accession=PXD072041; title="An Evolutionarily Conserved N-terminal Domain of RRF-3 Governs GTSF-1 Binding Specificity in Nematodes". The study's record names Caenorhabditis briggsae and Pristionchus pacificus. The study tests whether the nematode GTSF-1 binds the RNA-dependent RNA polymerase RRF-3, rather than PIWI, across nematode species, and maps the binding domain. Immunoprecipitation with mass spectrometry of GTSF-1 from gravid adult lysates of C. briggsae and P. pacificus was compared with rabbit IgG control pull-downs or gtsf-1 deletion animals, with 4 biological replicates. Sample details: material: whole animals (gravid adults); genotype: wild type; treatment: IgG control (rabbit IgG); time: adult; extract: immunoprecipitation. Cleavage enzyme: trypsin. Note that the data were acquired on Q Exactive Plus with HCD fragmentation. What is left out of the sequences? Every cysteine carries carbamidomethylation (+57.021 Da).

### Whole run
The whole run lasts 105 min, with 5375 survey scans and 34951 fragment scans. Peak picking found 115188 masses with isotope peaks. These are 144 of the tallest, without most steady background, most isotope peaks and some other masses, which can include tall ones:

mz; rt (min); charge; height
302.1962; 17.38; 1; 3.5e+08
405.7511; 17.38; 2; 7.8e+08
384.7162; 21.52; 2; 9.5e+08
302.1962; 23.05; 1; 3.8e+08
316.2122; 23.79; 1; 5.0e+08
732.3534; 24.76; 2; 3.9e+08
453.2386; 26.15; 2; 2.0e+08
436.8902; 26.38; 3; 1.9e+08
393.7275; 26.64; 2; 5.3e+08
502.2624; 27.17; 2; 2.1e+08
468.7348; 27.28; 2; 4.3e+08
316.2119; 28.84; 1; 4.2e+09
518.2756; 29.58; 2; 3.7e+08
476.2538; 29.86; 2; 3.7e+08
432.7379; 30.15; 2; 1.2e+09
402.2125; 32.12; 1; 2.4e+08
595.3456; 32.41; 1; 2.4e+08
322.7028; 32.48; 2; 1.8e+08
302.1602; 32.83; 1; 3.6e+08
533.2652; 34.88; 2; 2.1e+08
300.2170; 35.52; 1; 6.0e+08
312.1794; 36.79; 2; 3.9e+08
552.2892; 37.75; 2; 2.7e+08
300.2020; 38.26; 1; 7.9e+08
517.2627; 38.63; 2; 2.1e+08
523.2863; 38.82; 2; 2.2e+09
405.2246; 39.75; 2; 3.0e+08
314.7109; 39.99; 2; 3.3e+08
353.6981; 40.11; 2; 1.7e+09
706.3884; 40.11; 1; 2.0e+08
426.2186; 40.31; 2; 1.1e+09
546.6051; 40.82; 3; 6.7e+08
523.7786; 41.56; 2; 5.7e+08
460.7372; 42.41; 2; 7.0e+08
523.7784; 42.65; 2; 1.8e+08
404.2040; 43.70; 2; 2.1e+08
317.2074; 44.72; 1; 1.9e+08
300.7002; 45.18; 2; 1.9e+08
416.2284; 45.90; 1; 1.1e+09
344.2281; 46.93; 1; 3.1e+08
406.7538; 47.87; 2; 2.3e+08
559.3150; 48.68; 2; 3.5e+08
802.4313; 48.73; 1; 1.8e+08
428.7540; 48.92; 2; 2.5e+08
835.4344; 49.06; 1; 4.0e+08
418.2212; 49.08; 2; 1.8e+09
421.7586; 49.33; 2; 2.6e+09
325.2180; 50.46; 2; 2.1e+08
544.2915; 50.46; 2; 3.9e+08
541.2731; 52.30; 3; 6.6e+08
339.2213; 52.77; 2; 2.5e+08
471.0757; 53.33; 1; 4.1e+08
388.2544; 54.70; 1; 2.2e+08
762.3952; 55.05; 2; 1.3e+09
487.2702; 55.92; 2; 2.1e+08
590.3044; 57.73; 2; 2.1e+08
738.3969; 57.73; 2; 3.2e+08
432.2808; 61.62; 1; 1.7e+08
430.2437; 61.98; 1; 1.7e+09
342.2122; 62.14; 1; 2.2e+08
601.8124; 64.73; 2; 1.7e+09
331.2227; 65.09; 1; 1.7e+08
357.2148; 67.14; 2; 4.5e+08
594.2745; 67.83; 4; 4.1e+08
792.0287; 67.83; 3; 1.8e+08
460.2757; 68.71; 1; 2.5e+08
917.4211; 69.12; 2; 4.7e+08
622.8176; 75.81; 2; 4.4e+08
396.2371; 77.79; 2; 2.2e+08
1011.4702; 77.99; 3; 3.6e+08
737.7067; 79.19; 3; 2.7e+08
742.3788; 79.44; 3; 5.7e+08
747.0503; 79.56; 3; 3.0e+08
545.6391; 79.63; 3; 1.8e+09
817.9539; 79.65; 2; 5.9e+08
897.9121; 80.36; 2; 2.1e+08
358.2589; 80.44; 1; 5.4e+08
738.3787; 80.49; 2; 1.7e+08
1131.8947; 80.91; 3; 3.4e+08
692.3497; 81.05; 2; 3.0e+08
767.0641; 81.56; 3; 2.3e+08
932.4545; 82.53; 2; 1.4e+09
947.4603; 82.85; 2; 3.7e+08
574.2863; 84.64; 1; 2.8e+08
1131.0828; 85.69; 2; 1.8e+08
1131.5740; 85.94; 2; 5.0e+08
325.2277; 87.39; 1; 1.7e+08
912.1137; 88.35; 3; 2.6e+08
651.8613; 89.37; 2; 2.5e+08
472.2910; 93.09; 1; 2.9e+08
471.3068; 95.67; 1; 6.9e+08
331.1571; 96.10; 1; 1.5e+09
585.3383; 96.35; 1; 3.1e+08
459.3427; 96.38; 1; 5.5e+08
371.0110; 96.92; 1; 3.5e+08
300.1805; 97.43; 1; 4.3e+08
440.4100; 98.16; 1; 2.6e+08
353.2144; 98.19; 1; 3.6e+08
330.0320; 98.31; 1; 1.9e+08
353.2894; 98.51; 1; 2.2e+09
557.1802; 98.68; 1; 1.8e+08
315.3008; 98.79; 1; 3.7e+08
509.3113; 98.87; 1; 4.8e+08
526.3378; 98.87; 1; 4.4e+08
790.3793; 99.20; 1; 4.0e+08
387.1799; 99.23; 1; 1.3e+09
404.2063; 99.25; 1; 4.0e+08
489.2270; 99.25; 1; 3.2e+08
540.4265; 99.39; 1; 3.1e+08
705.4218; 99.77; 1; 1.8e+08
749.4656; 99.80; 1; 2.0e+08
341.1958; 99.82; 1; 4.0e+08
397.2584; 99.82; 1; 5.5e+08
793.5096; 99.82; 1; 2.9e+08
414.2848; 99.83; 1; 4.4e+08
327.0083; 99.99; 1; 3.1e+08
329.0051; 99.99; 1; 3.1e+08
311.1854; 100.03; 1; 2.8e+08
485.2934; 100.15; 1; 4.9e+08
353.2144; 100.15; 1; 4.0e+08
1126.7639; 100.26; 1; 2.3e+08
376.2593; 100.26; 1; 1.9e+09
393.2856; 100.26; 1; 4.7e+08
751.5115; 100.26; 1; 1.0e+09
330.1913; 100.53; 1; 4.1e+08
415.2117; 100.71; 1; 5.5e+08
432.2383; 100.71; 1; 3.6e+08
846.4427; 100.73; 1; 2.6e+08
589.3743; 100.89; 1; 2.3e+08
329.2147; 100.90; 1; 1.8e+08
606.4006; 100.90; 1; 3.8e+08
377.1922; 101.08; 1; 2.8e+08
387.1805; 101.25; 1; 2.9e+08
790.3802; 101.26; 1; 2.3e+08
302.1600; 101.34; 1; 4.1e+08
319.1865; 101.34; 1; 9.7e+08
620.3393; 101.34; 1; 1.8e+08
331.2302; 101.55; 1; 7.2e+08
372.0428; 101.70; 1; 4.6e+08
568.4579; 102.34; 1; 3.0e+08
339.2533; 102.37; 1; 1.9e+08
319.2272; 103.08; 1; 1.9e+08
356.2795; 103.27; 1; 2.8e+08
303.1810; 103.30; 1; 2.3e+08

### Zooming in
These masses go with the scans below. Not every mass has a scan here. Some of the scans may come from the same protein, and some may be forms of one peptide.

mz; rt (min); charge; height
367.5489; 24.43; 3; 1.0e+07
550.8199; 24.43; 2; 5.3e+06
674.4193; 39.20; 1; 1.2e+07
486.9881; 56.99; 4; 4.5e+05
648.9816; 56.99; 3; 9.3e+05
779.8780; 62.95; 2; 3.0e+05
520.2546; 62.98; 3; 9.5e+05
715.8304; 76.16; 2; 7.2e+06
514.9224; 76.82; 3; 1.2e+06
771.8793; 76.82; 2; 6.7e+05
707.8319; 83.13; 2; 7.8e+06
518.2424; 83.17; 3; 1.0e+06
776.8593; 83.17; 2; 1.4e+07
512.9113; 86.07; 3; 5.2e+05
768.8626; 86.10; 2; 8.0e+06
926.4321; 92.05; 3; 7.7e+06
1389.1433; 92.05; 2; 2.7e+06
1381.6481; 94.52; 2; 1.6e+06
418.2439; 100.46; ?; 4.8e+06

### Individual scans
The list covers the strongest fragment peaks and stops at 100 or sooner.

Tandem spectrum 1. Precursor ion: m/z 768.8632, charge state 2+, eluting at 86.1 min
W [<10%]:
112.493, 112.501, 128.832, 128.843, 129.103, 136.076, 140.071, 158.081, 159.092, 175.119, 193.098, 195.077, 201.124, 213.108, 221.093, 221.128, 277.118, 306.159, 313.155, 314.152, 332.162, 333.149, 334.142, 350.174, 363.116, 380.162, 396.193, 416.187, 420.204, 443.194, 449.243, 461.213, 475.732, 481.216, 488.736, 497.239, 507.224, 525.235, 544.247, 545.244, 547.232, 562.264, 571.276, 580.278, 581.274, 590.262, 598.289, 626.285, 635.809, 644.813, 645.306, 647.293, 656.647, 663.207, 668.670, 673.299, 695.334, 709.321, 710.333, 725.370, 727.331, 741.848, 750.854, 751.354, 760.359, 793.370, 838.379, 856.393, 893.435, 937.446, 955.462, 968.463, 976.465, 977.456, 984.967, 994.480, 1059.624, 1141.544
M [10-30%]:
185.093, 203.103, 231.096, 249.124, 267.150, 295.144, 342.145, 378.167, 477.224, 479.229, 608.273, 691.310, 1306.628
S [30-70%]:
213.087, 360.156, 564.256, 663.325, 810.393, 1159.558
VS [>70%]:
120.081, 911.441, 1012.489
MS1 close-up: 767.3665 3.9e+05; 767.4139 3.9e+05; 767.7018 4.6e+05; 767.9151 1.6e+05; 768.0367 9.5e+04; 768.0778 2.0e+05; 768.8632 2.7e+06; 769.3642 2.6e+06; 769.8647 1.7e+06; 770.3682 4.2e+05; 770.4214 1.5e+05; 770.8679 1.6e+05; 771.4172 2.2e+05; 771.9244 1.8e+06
Peak identities:
y1	175.119
y2	306.159
y3	420.204
y4	477.224
y5	564.256
y6	663.325
y7	810.393
y8	911.441
y9	1012.489
y10	1159.558
y10^2	580.278
y11	1306.628
b2	231.096
b3	378.167
b4	525.235
b5	626.285
b6	727.331
y5-17	547.232
y7-17	793.370
y8-18	893.435
y9-18	994.480
y10-18	1141.544
y10-18^2	571.276
y11-18^2	644.813
y12-18^2	695.334
b2-18	213.087
b3-18	360.156
b4-18	507.224
b5-18	608.273
b6-18	709.321
b7-18	856.393
b8-18	955.462
a2	203.103
a3	350.174
a4	497.239
a5	598.289
TF-28 internal	221.128
TF internal	249.124
FF-28 internal	267.150
FF internal	295.144
TFF internal	396.193
TTFV internal	449.243
F immonium	120.081
Candidates, best first:
* ETFFTTFVSGNMR: 99%
Source protein: Vit-6 (WBGene00278499, A0A2A6BXK3, Pristionchus pacificus)

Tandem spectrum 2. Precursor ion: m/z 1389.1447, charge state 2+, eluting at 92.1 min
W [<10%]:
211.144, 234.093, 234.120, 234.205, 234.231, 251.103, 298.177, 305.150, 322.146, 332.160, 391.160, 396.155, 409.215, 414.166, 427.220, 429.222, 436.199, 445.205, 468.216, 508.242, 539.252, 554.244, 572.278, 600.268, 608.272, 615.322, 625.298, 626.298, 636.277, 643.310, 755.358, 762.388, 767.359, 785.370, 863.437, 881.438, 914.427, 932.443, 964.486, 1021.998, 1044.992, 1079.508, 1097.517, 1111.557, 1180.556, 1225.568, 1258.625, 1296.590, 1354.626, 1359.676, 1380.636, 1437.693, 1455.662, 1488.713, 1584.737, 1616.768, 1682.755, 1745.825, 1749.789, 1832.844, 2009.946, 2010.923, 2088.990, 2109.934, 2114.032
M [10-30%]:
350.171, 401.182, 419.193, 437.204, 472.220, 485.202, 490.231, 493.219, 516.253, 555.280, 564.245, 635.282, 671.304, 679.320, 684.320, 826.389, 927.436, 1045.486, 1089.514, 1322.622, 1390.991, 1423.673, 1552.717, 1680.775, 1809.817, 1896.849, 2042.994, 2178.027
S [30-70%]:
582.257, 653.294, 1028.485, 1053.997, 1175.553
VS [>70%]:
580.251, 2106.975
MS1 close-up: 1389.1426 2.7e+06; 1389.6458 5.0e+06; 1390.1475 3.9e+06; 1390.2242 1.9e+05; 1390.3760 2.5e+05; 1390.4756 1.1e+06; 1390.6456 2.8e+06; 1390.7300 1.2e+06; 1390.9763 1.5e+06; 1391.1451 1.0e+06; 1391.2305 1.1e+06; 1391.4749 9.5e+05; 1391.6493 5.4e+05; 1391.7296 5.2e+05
Peak identities:
y3	436.199
y4	493.219
y5	580.251
y6	679.320
y7	826.389
y8	927.436
y9	1028.485
y10	1175.553
y11	1322.622
y12	1423.673
y13	1552.717
y14	1680.775
y15	1809.817
y16	1896.849
y17	2009.946
y18	2106.975
y18^2	1053.997
y19	2178.027
y19^2	1089.514
b3	350.171
b4	437.204
b5	600.268
b6	671.304
b8	881.438
b10	1097.517
b11	1225.568
b12	1354.626
b13	1455.662
b15	1749.789
y4-64	429.222
y5-64	516.253
y6-64	615.322
y7-64	762.388
y9-64	964.486
y10-64	1111.557
y11-64	1258.625
y12-64	1359.676
y13-64	1488.713
y14-64	1616.768
y15-64	1745.825
y18-64	2042.994
y18-18	2088.990
y18-64^2	1021.998
y18-18^2	1044.992
y18-17^2	1045.486
y19-64	2114.032
b3-18	332.160
b4-18	419.193
b5-18	582.257
b6-18	653.294
b8-18	863.437
b10-18	1079.508
b14-18	1584.737
b16-18	1832.844
a6	643.310
parent-17^2	1380.636
PL internal	211.144
YS internal	251.103
PLS internal	298.177
YSY-18 internal	396.155
YSY internal	414.166
PLSE internal	427.220
YSYA internal	485.202
PLSEQ internal	555.280
PLSEQE internal	684.320
Candidates, best first:
* SVYSYAPLSEQETFFTTFVSGNM[Oxidation]R: 99%
Source protein: Vit-6 (WBGene00278499, A0A2A6BXK3, Pristionchus pacificus)

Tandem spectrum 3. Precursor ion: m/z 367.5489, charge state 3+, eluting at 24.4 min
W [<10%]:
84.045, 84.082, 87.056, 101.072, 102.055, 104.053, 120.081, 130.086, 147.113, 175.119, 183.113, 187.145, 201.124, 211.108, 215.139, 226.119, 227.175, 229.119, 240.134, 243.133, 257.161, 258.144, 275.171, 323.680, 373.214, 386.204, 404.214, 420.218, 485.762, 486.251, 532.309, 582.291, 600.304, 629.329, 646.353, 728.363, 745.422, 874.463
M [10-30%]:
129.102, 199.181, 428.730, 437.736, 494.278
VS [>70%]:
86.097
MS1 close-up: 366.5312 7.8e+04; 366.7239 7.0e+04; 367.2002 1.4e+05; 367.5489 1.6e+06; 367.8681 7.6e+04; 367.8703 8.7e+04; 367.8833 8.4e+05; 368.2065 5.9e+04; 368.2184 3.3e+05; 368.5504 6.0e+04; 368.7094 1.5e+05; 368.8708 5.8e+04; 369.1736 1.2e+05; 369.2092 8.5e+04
Peak identities:
y1	147.113
y2	275.171
y3	404.214
y4	532.309
y5	646.353
y5^2	323.680
y6	745.422
y6^2	373.214
y7	874.463
y7^2	437.736
y8^2	494.278
b2	227.175
y1-18	129.102
y1-17	130.086
y2-18	257.161
y2-17	258.144
y3-18	386.204
y5-17	629.329
y7-18^2	428.730
y8-17^2	485.762
a2	199.181
EV-28 internal	201.124
EV-18 internal	211.108
IE-28 internal	215.139
EV internal	229.119
IE internal	243.133
E-18 immonium	84.045
K-17 immonium	84.082
L/I immonium	86.097
N immonium	87.056
Q immonium	101.072
E immonium	102.055
Candidates, best first:
* LIEVNKEQK: 99%
Source protein: Vit-6 (WBGene00278499, A0A2A6BXK3, Pristionchus pacificus)

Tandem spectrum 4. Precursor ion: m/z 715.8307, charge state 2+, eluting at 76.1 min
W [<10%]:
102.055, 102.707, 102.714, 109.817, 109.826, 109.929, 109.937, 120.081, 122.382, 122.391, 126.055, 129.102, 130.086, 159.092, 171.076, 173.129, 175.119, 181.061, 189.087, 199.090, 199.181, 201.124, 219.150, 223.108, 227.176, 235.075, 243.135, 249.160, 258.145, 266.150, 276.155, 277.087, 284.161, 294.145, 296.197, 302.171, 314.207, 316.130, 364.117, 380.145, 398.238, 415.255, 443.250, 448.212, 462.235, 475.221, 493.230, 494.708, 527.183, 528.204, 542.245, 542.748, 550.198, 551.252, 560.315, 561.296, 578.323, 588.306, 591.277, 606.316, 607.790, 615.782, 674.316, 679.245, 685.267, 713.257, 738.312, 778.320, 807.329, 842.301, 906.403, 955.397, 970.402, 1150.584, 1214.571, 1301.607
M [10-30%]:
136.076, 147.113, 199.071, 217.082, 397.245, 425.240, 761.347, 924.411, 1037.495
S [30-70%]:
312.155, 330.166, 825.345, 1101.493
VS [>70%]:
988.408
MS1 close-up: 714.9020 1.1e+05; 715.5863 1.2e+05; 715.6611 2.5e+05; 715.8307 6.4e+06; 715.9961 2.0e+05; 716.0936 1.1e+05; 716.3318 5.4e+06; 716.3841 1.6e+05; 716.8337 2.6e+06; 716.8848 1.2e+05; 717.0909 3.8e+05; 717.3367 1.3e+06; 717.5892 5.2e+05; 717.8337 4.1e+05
Peak identities:
y1	147.113
y2	276.155
y3	462.235
y4	591.277
y5	738.312
y6	825.345
y7	988.408
y7^2	494.708
y8	1101.493
y8^2	551.252
y9	1214.571
y9^2	607.790
y10	1301.607
b2	217.082
b3	330.166
b4	443.250
b5	606.316
y1-18	129.102
y1-17	130.086
y2-18	258.145
y5-64	674.316
y6-64	761.347
y6-18	807.329
y7-64	924.411
y7-18	970.402
y8-64	1037.495
y8-18^2	542.245
y9-64	1150.584
b2-18	199.071
b3-18	312.155
b4-18	425.240
b5-18	588.306
a1	102.055
a2	189.087
a3	302.171
a4	415.255
a5	578.323
SL-28 internal	173.129
LL-28 internal	199.181
SL internal	201.124
LL internal	227.176
SM[Oxidation] internal	235.075
M[Oxidation]E internal	277.087
SLL-18 internal	296.197
SLL internal	314.207
EW internal	316.130
SM[Oxidation]E internal	364.117
YSM[Oxidation]E internal	527.183
SM[Oxidation]EW internal	550.198
Y immonium	136.076
W immonium	159.092
y8-18^2 isotope	542.748
Candidates, best first:
* ESLLYSM[Oxidation]EWEK: 99%
Source protein: Vit-6 (WBGene00278499, A0A2A6BXK3, Pristionchus pacificus)

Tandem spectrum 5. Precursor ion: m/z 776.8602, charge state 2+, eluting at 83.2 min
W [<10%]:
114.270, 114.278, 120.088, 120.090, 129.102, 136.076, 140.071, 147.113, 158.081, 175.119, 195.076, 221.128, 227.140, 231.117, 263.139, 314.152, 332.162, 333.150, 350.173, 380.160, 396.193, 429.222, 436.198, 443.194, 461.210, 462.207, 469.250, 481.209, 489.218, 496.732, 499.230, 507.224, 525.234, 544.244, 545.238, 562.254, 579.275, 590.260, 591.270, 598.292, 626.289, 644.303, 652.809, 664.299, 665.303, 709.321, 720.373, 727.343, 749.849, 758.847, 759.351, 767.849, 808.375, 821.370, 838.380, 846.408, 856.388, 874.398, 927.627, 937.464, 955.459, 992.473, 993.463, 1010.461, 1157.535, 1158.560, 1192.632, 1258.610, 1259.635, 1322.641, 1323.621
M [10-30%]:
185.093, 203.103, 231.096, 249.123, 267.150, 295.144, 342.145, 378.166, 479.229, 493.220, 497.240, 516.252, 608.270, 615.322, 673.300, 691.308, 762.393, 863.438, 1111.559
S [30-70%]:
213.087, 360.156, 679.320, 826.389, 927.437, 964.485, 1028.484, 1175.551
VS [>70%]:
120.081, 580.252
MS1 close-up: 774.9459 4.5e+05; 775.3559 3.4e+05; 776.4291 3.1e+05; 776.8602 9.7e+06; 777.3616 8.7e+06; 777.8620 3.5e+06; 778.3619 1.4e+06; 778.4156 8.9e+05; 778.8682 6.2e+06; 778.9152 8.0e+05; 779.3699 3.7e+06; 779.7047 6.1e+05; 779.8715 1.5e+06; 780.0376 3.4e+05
Against scan 1, this peptide measures about 15.99 Da heavier. The peaks in common include that scan's b2, b3, b4, b5 and y1. Shifted by that mass: scan 1's y3 to 436.198, y4 to 493.220, y5 to 580.252, y6 to 679.320, y7 to 826.389.
Peak identities:
y1	175.119
y3	436.198
y4	493.220
y5	580.252
y6	679.320
y7	826.389
y8	927.437
y9	1028.484
y10	1175.551
b2	231.096
b3	378.166
b4	525.234
b5	626.289
b7	874.398
y4-64	429.222
y5-64	516.252
y6-64	615.322
y7-64	762.393
y7-18	808.375
y8-64	863.438
y9-64	964.485
y10-64	1111.559
y10-18	1157.535
y10-18^2	579.275
y11-18^2	652.809
b2-18	213.087
b3-18	360.156
b4-18	507.224
b5-18	608.270
b6-18	709.321
b7-18	856.388
b8-18	955.459
a2	203.103
a3	350.173
a4	497.240
a5	598.292
a7	846.408
parent-18^2	767.849
TF-28 internal	221.128
TF internal	249.123
FF-28 internal	267.150
FF internal	295.144
TFF internal	396.193
F immonium	120.081
Candidates, best first:
* ETFFTTFVSGNM[Oxidation]R: 99%
Source protein: Vit-6 (WBGene00278499, A0A2A6BXK3, Pristionchus pacificus)

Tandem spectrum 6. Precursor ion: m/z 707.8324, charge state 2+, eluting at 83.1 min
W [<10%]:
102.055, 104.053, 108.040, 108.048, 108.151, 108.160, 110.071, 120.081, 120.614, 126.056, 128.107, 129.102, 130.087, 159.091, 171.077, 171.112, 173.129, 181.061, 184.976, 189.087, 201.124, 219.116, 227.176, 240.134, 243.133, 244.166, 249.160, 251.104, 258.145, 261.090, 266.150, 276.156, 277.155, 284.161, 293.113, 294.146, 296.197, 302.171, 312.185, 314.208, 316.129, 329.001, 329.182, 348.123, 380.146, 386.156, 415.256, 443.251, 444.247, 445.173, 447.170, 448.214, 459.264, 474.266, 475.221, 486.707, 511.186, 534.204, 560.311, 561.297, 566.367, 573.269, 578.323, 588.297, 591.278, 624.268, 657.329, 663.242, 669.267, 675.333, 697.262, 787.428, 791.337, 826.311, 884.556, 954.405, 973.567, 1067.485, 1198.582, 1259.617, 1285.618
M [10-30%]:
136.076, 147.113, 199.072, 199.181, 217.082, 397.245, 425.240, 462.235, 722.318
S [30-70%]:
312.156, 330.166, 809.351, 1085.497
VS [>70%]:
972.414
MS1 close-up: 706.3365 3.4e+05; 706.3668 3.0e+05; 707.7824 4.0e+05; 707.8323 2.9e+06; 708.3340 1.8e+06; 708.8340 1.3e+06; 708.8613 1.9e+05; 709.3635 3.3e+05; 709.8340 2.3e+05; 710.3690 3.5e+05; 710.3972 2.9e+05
Relative to scan 4, the neutral mass is about 16.00 Da lighter. Shared peaks include scan 4's b2, b3, b4, y1, y2, y3 and y4. Moved by the same mass, divided by the ion's charge: scan 4's y5 to 722.318, y6 to 809.351, y7 to 972.414, y7^2 to 486.707, y8 to 1085.497.
Peak identities:
y1	147.113
y2	276.156
y3	462.235
y4	591.278
y5	722.318
y6	809.351
y7	972.414
y7^2	486.707
y8	1085.497
y9	1198.582
y10	1285.618
b2	217.082
b3	330.166
b4	443.251
y1-18	129.102
y1-17	130.087
y2-18	258.145
y4-18	573.269
y6-18	791.337
y7-18	954.405
y8-18	1067.485
b2-18	199.072
b3-18	312.156
b4-18	425.240
b6-18	675.333
a1	102.055
a2	189.087
a3	302.171
a4	415.256
SL-28 internal	173.129
LL-28 internal	199.181
SL internal	201.124
LL internal	227.176
LY-28 internal	249.160
YS internal	251.104
ME internal	261.090
LY internal	277.155
SLL-18 internal	296.197
SLL internal	314.208
EW internal	316.129
SME internal	348.123
EWE internal	445.173
MEW internal	447.170
YSME internal	511.186
SMEW internal	534.204
M immonium	104.053
Y immonium	136.076
W immonium	159.091
Candidates, best first:
* ESLLYSMEWEK: 99%
Source protein: Vit-6 (WBGene00278499, A0A2A6BXK3, Pristionchus pacificus)

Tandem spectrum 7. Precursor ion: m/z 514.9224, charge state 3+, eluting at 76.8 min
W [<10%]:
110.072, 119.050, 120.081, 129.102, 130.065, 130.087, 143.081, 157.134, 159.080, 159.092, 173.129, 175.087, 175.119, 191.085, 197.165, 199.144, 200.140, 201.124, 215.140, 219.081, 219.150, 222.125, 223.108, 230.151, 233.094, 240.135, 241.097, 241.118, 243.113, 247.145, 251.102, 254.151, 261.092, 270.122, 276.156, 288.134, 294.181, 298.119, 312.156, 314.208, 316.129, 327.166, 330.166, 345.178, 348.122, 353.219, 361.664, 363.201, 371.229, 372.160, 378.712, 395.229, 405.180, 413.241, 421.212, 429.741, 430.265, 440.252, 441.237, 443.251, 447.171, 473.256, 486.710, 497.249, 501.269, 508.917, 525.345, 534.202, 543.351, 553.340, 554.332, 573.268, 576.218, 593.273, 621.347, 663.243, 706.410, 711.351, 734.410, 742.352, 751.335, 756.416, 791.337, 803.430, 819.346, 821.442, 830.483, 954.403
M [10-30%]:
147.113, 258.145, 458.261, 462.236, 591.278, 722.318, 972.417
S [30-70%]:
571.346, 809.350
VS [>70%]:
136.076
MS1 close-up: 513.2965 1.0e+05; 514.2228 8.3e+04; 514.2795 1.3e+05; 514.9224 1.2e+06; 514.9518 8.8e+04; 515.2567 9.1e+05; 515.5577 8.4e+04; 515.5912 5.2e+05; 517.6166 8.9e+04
Against scan 6, the neutral mass is about 128.10 Da heavier. Recurring here: scan 6's y1, y2, y3, y4, y5, y6, y7 and y7^2. Shifted by that mass: that scan's b2 to 345.178 (b3 here), b3 to 458.261 (b4 here), b4 to 571.346 (b5 here).
Peak identities:
y1	147.113
y2	276.156
y3	462.236
y4	591.278
y5	722.318
y5^2	361.664
y6	809.350
y6^2	405.180
y7	972.417
y7^2	486.710
b2	258.145
b3	345.178
b4	458.261
b5	571.346
b6	734.410
b7	821.442
y1-18	129.102
y1-17	130.087
y3-17^2	223.108
y4-18	573.268
y6-18	791.337
y7-18	954.403
b2-18	240.135
b2-17	241.118
b3-18	327.166
b4-18	440.252
b4-17	441.237
b5-18	553.340
b7-18	803.430
a2	230.151
a4	430.265
a5	543.351
a6	706.410
parent-18^3	508.917
SL-28 internal	173.129
SM-28 internal	191.085
SL internal	201.124
SM internal	219.081
ME-28 internal	233.094
YS internal	251.102
ME internal	261.092
EW-28 internal	288.134
EW-18 internal	298.119
ESL-18 internal	312.156
SLL internal	314.208
EW internal	316.129
ESL internal	330.166
SME internal	348.122
ESLL internal	443.251
MEW internal	447.171
SMEW internal	534.202
Y immonium	136.076
W immonium	159.092
Candidates, best first:
* KESLLYSMEWEK: 99%
Source protein: Vit-6 (WBGene00278499, A0A2A6BXK3, Pristionchus pacificus)

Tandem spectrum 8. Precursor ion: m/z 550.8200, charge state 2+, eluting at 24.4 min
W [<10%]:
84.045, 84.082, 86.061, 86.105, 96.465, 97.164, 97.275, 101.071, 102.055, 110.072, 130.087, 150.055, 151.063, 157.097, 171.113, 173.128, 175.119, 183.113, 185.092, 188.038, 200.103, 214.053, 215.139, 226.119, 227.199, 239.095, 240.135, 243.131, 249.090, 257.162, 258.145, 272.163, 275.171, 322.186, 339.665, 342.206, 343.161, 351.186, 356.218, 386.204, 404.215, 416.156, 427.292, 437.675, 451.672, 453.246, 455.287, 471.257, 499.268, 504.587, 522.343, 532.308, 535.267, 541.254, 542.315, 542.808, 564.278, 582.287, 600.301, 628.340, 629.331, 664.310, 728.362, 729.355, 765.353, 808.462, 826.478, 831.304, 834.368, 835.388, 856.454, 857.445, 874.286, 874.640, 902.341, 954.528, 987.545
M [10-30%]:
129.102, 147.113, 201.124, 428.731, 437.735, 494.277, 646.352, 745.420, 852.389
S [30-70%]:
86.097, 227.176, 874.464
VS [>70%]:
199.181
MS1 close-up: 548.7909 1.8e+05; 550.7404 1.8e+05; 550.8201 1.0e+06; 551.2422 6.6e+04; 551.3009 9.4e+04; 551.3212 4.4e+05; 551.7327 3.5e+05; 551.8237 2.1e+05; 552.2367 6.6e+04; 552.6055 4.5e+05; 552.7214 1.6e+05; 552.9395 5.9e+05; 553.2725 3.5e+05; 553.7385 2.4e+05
Same neutral mass as scan 3, at another charge and at about the same time. Shared peaks include scan 3's y2, y3, y4, y5, y6, y7, y7^2 and y8^2.
Peak identities:
y1	147.113
y2	275.171
y3	404.215
y4	532.308
y5	646.352
y6	745.420
y7	874.464
y7^2	437.735
y8	987.545
y8^2	494.277
b2	227.176
b3	356.218
b4	455.287
b8	954.528
y1-18	129.102
y1-17	130.087
y2-18	257.162
y2-17	258.145
y3-18	386.204
y5-18	628.340
y5-17	629.331
y7-18	856.454
y7-17	857.445
y7-18^2	428.731
b7-18	808.462
a2	199.181
a4	427.292
EVN internal	343.161
EVNK internal	471.257
E-18 immonium	84.045
K-17 immonium	84.082
L/I immonium	86.097
Q immonium	101.071
E immonium	102.055
Candidates, best first:
* LIEVNKEQK: 99%
Source protein: Vit-6 (WBGene00278499, A0A2A6BXK3, Pristionchus pacificus)

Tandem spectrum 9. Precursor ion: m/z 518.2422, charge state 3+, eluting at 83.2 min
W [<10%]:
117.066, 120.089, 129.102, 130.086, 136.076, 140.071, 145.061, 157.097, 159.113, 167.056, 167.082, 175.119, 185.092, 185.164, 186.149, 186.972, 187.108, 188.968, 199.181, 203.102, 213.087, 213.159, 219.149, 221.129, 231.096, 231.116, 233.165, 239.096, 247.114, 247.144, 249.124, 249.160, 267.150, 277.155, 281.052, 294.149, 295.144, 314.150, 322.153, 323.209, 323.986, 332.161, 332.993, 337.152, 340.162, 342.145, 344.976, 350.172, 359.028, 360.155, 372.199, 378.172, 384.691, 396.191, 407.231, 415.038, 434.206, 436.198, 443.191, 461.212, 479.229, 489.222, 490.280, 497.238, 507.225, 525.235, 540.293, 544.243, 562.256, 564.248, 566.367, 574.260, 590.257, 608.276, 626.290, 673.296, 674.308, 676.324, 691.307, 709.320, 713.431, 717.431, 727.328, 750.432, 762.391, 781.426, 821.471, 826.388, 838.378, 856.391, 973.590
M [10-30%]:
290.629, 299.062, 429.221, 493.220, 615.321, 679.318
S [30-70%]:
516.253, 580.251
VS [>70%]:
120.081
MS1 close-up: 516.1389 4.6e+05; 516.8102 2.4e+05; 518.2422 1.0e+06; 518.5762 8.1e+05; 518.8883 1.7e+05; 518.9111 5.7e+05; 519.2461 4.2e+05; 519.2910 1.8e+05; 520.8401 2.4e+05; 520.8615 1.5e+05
The same neutral mass as scan 5, in a different charge state and at about the same time. The peaks in common include scan 5's b2, b4, y1, y3, y4, y5, y6 and y7.
Peak identities:
y1	175.119
y2	322.153
y3	436.198
y4	493.220
y4^2	247.114
y5	580.251
y5^2	290.629
y6	679.318
y6^2	340.162
y7	826.388
b2	231.096
b4	525.235
b6	727.328
y3-64	372.199
y4-64	429.221
y5-64	516.253
y6-64	615.321
y7-64	762.391
b2-18	213.087
b3-18	360.155
b4-18	507.225
b5-18	608.276
b6-18	709.320
b7-18	856.391
a2	203.102
a3	350.172
a4	497.238
SG-28 internal	117.066
SG internal	145.061
VS-28 internal	159.113
VS internal	187.108
FV-28 internal	219.149
TF-28 internal	221.129
FV internal	247.144
TF internal	249.124
FF-28 internal	267.150
FF internal	295.144
TFF internal	396.191
F immonium	120.081
Candidates, best first:
* ETFFTTFVSGNM[Oxidation]R: 99%
Source protein: Vit-6 (WBGene00278499, A0A2A6BXK3, Pristionchus pacificus)

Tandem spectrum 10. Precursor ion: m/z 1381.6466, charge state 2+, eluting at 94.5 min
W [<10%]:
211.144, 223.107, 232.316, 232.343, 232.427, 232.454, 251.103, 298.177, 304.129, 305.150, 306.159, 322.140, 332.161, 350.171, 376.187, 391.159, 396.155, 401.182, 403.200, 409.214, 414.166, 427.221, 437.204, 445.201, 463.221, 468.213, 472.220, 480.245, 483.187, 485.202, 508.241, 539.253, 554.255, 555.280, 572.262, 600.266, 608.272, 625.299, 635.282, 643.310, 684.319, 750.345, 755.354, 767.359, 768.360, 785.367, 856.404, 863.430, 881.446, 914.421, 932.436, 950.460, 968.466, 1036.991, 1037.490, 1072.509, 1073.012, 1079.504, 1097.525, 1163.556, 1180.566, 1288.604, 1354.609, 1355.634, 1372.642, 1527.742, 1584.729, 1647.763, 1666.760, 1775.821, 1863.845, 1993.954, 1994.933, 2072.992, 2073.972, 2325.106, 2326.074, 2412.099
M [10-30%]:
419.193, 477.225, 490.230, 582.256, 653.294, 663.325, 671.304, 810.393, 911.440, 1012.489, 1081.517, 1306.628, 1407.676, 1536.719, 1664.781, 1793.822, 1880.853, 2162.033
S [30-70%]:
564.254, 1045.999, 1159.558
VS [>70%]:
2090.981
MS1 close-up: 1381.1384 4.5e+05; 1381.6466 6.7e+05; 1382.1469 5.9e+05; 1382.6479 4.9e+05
Peak identities:
y2	306.159
y4	477.225
y5	564.254
y6	663.325
y7	810.393
y8	911.440
y9	1012.489
y10	1159.558
y11	1306.628
y12	1407.676
y13	1536.719
y14	1664.781
y15	1793.822
y16	1880.853
y17	1993.954
y18	2090.981
y18^2	1045.999
y19	2162.033
y19^2	1081.517
y20	2325.106
y21	2412.099
b3	350.171
b4	437.204
b5	600.266
b6	671.304
b7	768.360
b8	881.446
b9	968.466
b10	1097.525
b12	1354.609
y11-18	1288.604
y14-17	1647.763
y15-18	1775.821
y16-17	1863.845
y18-18	2072.992
y18-17	2073.972
y18-18^2	1036.991
y18-17^2	1037.490
y19-18^2	1072.509
y19-17^2	1073.012
b3-18	332.161
b4-18	419.193
b5-18	582.256
b6-18	653.294
b7-18	750.345
b8-18	863.430
b9-18	950.460
b10-18	1079.504
b14-18	1584.729
a6	643.310
parent-17^2	1372.642
PL internal	211.144
YS-28 internal	223.107
YS internal	251.103
PLS internal	298.177
SYA-18 internal	304.129
SYA internal	322.140
YSY-18 internal	396.155
YSY internal	414.166
PLSE internal	427.221
YSYA internal	485.202
PLSEQ internal	555.280
PLSEQE internal	684.319
Candidates, best first:
* SVYSYAPLSEQETFFTTFVSGNMR selected as M+1: 99%
Source protein: Vit-6 (WBGene00278499, A0A2A6BXK3, Pristionchus pacificus)

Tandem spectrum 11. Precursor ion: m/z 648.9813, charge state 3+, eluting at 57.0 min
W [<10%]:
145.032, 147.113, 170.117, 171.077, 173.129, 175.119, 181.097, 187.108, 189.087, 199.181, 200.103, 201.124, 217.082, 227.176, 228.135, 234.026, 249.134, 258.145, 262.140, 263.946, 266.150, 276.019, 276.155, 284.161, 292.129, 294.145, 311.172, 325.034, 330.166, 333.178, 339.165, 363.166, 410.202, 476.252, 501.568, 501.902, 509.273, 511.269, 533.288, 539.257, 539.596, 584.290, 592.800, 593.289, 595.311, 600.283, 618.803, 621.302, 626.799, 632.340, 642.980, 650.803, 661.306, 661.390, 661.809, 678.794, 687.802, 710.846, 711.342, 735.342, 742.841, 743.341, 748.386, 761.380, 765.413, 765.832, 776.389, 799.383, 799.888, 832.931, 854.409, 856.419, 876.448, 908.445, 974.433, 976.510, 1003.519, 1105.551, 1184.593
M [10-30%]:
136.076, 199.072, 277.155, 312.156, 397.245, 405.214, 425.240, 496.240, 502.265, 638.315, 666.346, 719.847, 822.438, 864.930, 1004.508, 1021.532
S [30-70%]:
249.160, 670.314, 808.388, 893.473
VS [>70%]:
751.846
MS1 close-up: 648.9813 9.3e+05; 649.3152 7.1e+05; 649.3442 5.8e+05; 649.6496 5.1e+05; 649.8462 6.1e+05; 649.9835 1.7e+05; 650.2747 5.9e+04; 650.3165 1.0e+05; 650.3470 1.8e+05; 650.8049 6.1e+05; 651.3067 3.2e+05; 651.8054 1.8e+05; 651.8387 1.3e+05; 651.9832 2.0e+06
Relative to scan 4, this peptide measures about 514.28 Da heavier. Shared peaks include scan 4's b2, b3, y1 and y2. Shifted by that mass, divided by the ion's charge: scan 4's y3 to 976.510 (y7 here), y4 to 1105.551 (y8 here), y7^2 to 751.846 (y11^2 here), y8^2 to 808.388 (y12^2 here), y9^2 to 864.930 (y13^2 here).
Peak identities:
y1	147.113
y2	276.155
y4	533.288
y5	661.390
y7	976.510
y8	1105.551
y9^2	626.799
y10^2	670.314
y11^2	751.846
y12^2	808.388
y12^3	539.257
y13^2	864.930
y14^2	908.445
b2	217.082
b3	330.166
y2-18	258.145
y10-64^2	638.315
y10-18^2	661.306
y11-64^2	719.847
y11-18^2	742.841
y12-64^2	776.389
y12-18^2	799.383
y13-64^2	832.931
y13-17^2	856.419
y14-64^2	876.448
b2-18	199.072
b3-18	312.156
b4-18	425.240
a2	189.087
parent-18^3	642.980
SL-28 internal	173.129
LL-28 internal	199.181
SL internal	201.124
LL internal	227.176
LY-28 internal	249.160
LY internal	277.155
Y immonium	136.076
y12^3 isotope	539.596
y10-18^2 isotope	661.809
y11-18^2 isotope	743.341
y12-18^2 isotope	799.888
Candidates, best first:
* ESLLYSM[Oxidation]EWEKKEEK: 99%
Source protein: Vit-6 (WBGene00278499, A0A2A6BXK3, Pristionchus pacificus)

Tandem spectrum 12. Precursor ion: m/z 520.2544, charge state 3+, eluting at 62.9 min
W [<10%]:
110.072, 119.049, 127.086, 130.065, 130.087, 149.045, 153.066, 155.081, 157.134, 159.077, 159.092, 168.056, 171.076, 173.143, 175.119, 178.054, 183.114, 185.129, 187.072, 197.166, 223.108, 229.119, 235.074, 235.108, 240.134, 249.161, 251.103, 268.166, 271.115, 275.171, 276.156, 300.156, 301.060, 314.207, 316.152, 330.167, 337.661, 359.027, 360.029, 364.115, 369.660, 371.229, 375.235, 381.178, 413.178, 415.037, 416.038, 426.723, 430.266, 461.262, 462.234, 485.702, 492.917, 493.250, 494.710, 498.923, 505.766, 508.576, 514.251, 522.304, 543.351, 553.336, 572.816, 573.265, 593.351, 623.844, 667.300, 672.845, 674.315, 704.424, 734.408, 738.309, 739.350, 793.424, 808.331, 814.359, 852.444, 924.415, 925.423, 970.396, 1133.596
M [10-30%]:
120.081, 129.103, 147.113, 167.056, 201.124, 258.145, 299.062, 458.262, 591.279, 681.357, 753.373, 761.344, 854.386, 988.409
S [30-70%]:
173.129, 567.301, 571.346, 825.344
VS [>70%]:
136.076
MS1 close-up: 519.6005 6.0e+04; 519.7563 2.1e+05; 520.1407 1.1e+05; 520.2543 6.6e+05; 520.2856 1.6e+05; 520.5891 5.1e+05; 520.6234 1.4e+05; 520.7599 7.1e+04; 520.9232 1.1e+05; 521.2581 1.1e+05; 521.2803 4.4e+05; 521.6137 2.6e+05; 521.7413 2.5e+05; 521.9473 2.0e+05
Relative to scan 7, this peptide measures about 16.00 Da heavier. Shared peaks include scan 7's b2, b4, b5, b6, y1, y2, y3 and y4. Shifted by that mass, divided by the ion's charge: that scan's y5 to 738.309, y5^2 to 369.660, y6 to 825.344, y6^2 to 413.178, y7 to 988.409.
Peak identities:
y1	147.113
y2	276.156
y3	462.234
y4	591.279
y5	738.309
y5^2	369.660
y6	825.344
y6^2	413.178
y7	988.409
y7^2	494.710
b2	258.145
b4	458.262
b5	571.346
b6	734.408
y1-18	129.103
y1-17	130.087
y3-17^2	223.108
y4-18	573.265
y5-64	674.315
y5-64^2	337.661
y6-64	761.344
y6-64^2	381.178
y7-64	924.415
y7-18	970.396
y7-18^2	485.702
b2-18	240.134
b5-18	553.336
a4	430.266
a5	543.351
parent-64^3	498.923
parent-18^3	514.251
SLL internal	314.207
ESL internal	330.167
SM[Oxidation]E internal	364.115
Y immonium	136.076
W immonium	159.092
Candidates, best first:
* KESLLYSM[Oxidation]EWEK: 99%
Source protein: Vit-6 (WBGene00278499, A0A2A6BXK3, Pristionchus pacificus)

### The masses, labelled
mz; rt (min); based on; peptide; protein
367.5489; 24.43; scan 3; LIEVNKEQK; Vit-6 (A0A2A6BXK3)
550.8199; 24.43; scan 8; LIEVNKEQK; Vit-6 (A0A2A6BXK3)
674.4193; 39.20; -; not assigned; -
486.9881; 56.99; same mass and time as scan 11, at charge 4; ESLLYSM[Oxidation]EWEKKEEK; Vit-6 (A0A2A6BXK3)
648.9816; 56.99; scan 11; ESLLYSM[Oxidation]EWEKKEEK; Vit-6 (A0A2A6BXK3)
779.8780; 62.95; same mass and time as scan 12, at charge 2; KESLLYSM[Oxidation]EWEK; Vit-6 (A0A2A6BXK3)
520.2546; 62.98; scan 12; KESLLYSM[Oxidation]EWEK; Vit-6 (A0A2A6BXK3)
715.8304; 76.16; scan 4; ESLLYSM[Oxidation]EWEK; Vit-6 (A0A2A6BXK3)
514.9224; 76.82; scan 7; KESLLYSMEWEK; Vit-6 (A0A2A6BXK3)
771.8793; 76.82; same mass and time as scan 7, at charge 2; KESLLYSMEWEK; Vit-6 (A0A2A6BXK3)
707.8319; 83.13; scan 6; ESLLYSMEWEK; Vit-6 (A0A2A6BXK3)
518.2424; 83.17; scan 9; ETFFTTFVSGNM[Oxidation]R; Vit-6 (A0A2A6BXK3)
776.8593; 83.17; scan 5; ETFFTTFVSGNM[Oxidation]R; Vit-6 (A0A2A6BXK3)
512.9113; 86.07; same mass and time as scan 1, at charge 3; ETFFTTFVSGNMR; Vit-6 (A0A2A6BXK3)
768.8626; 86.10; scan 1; ETFFTTFVSGNMR; Vit-6 (A0A2A6BXK3)
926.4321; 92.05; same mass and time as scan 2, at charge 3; SVYSYAPLSEQETFFTTFVSGNM[Oxidation]R; Vit-6 (A0A2A6BXK3)
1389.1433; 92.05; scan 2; SVYSYAPLSEQETFFTTFVSGNM[Oxidation]R; Vit-6 (A0A2A6BXK3)
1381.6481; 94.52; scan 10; SVYSYAPLSEQETFFTTFVSGNMR selected as M+1; Vit-6 (A0A2A6BXK3)
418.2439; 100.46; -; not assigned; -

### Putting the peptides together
- Scans 1, 2, 3, 4, 5, 6, 7, 8, 9, 10, 11 and 12: 6 peptides of Vit-6 (WBGene00278499, A0A2A6BXK3, Pristionchus pacificus). These scans cover residues 293-325 and 335-350 of its 1720 residues.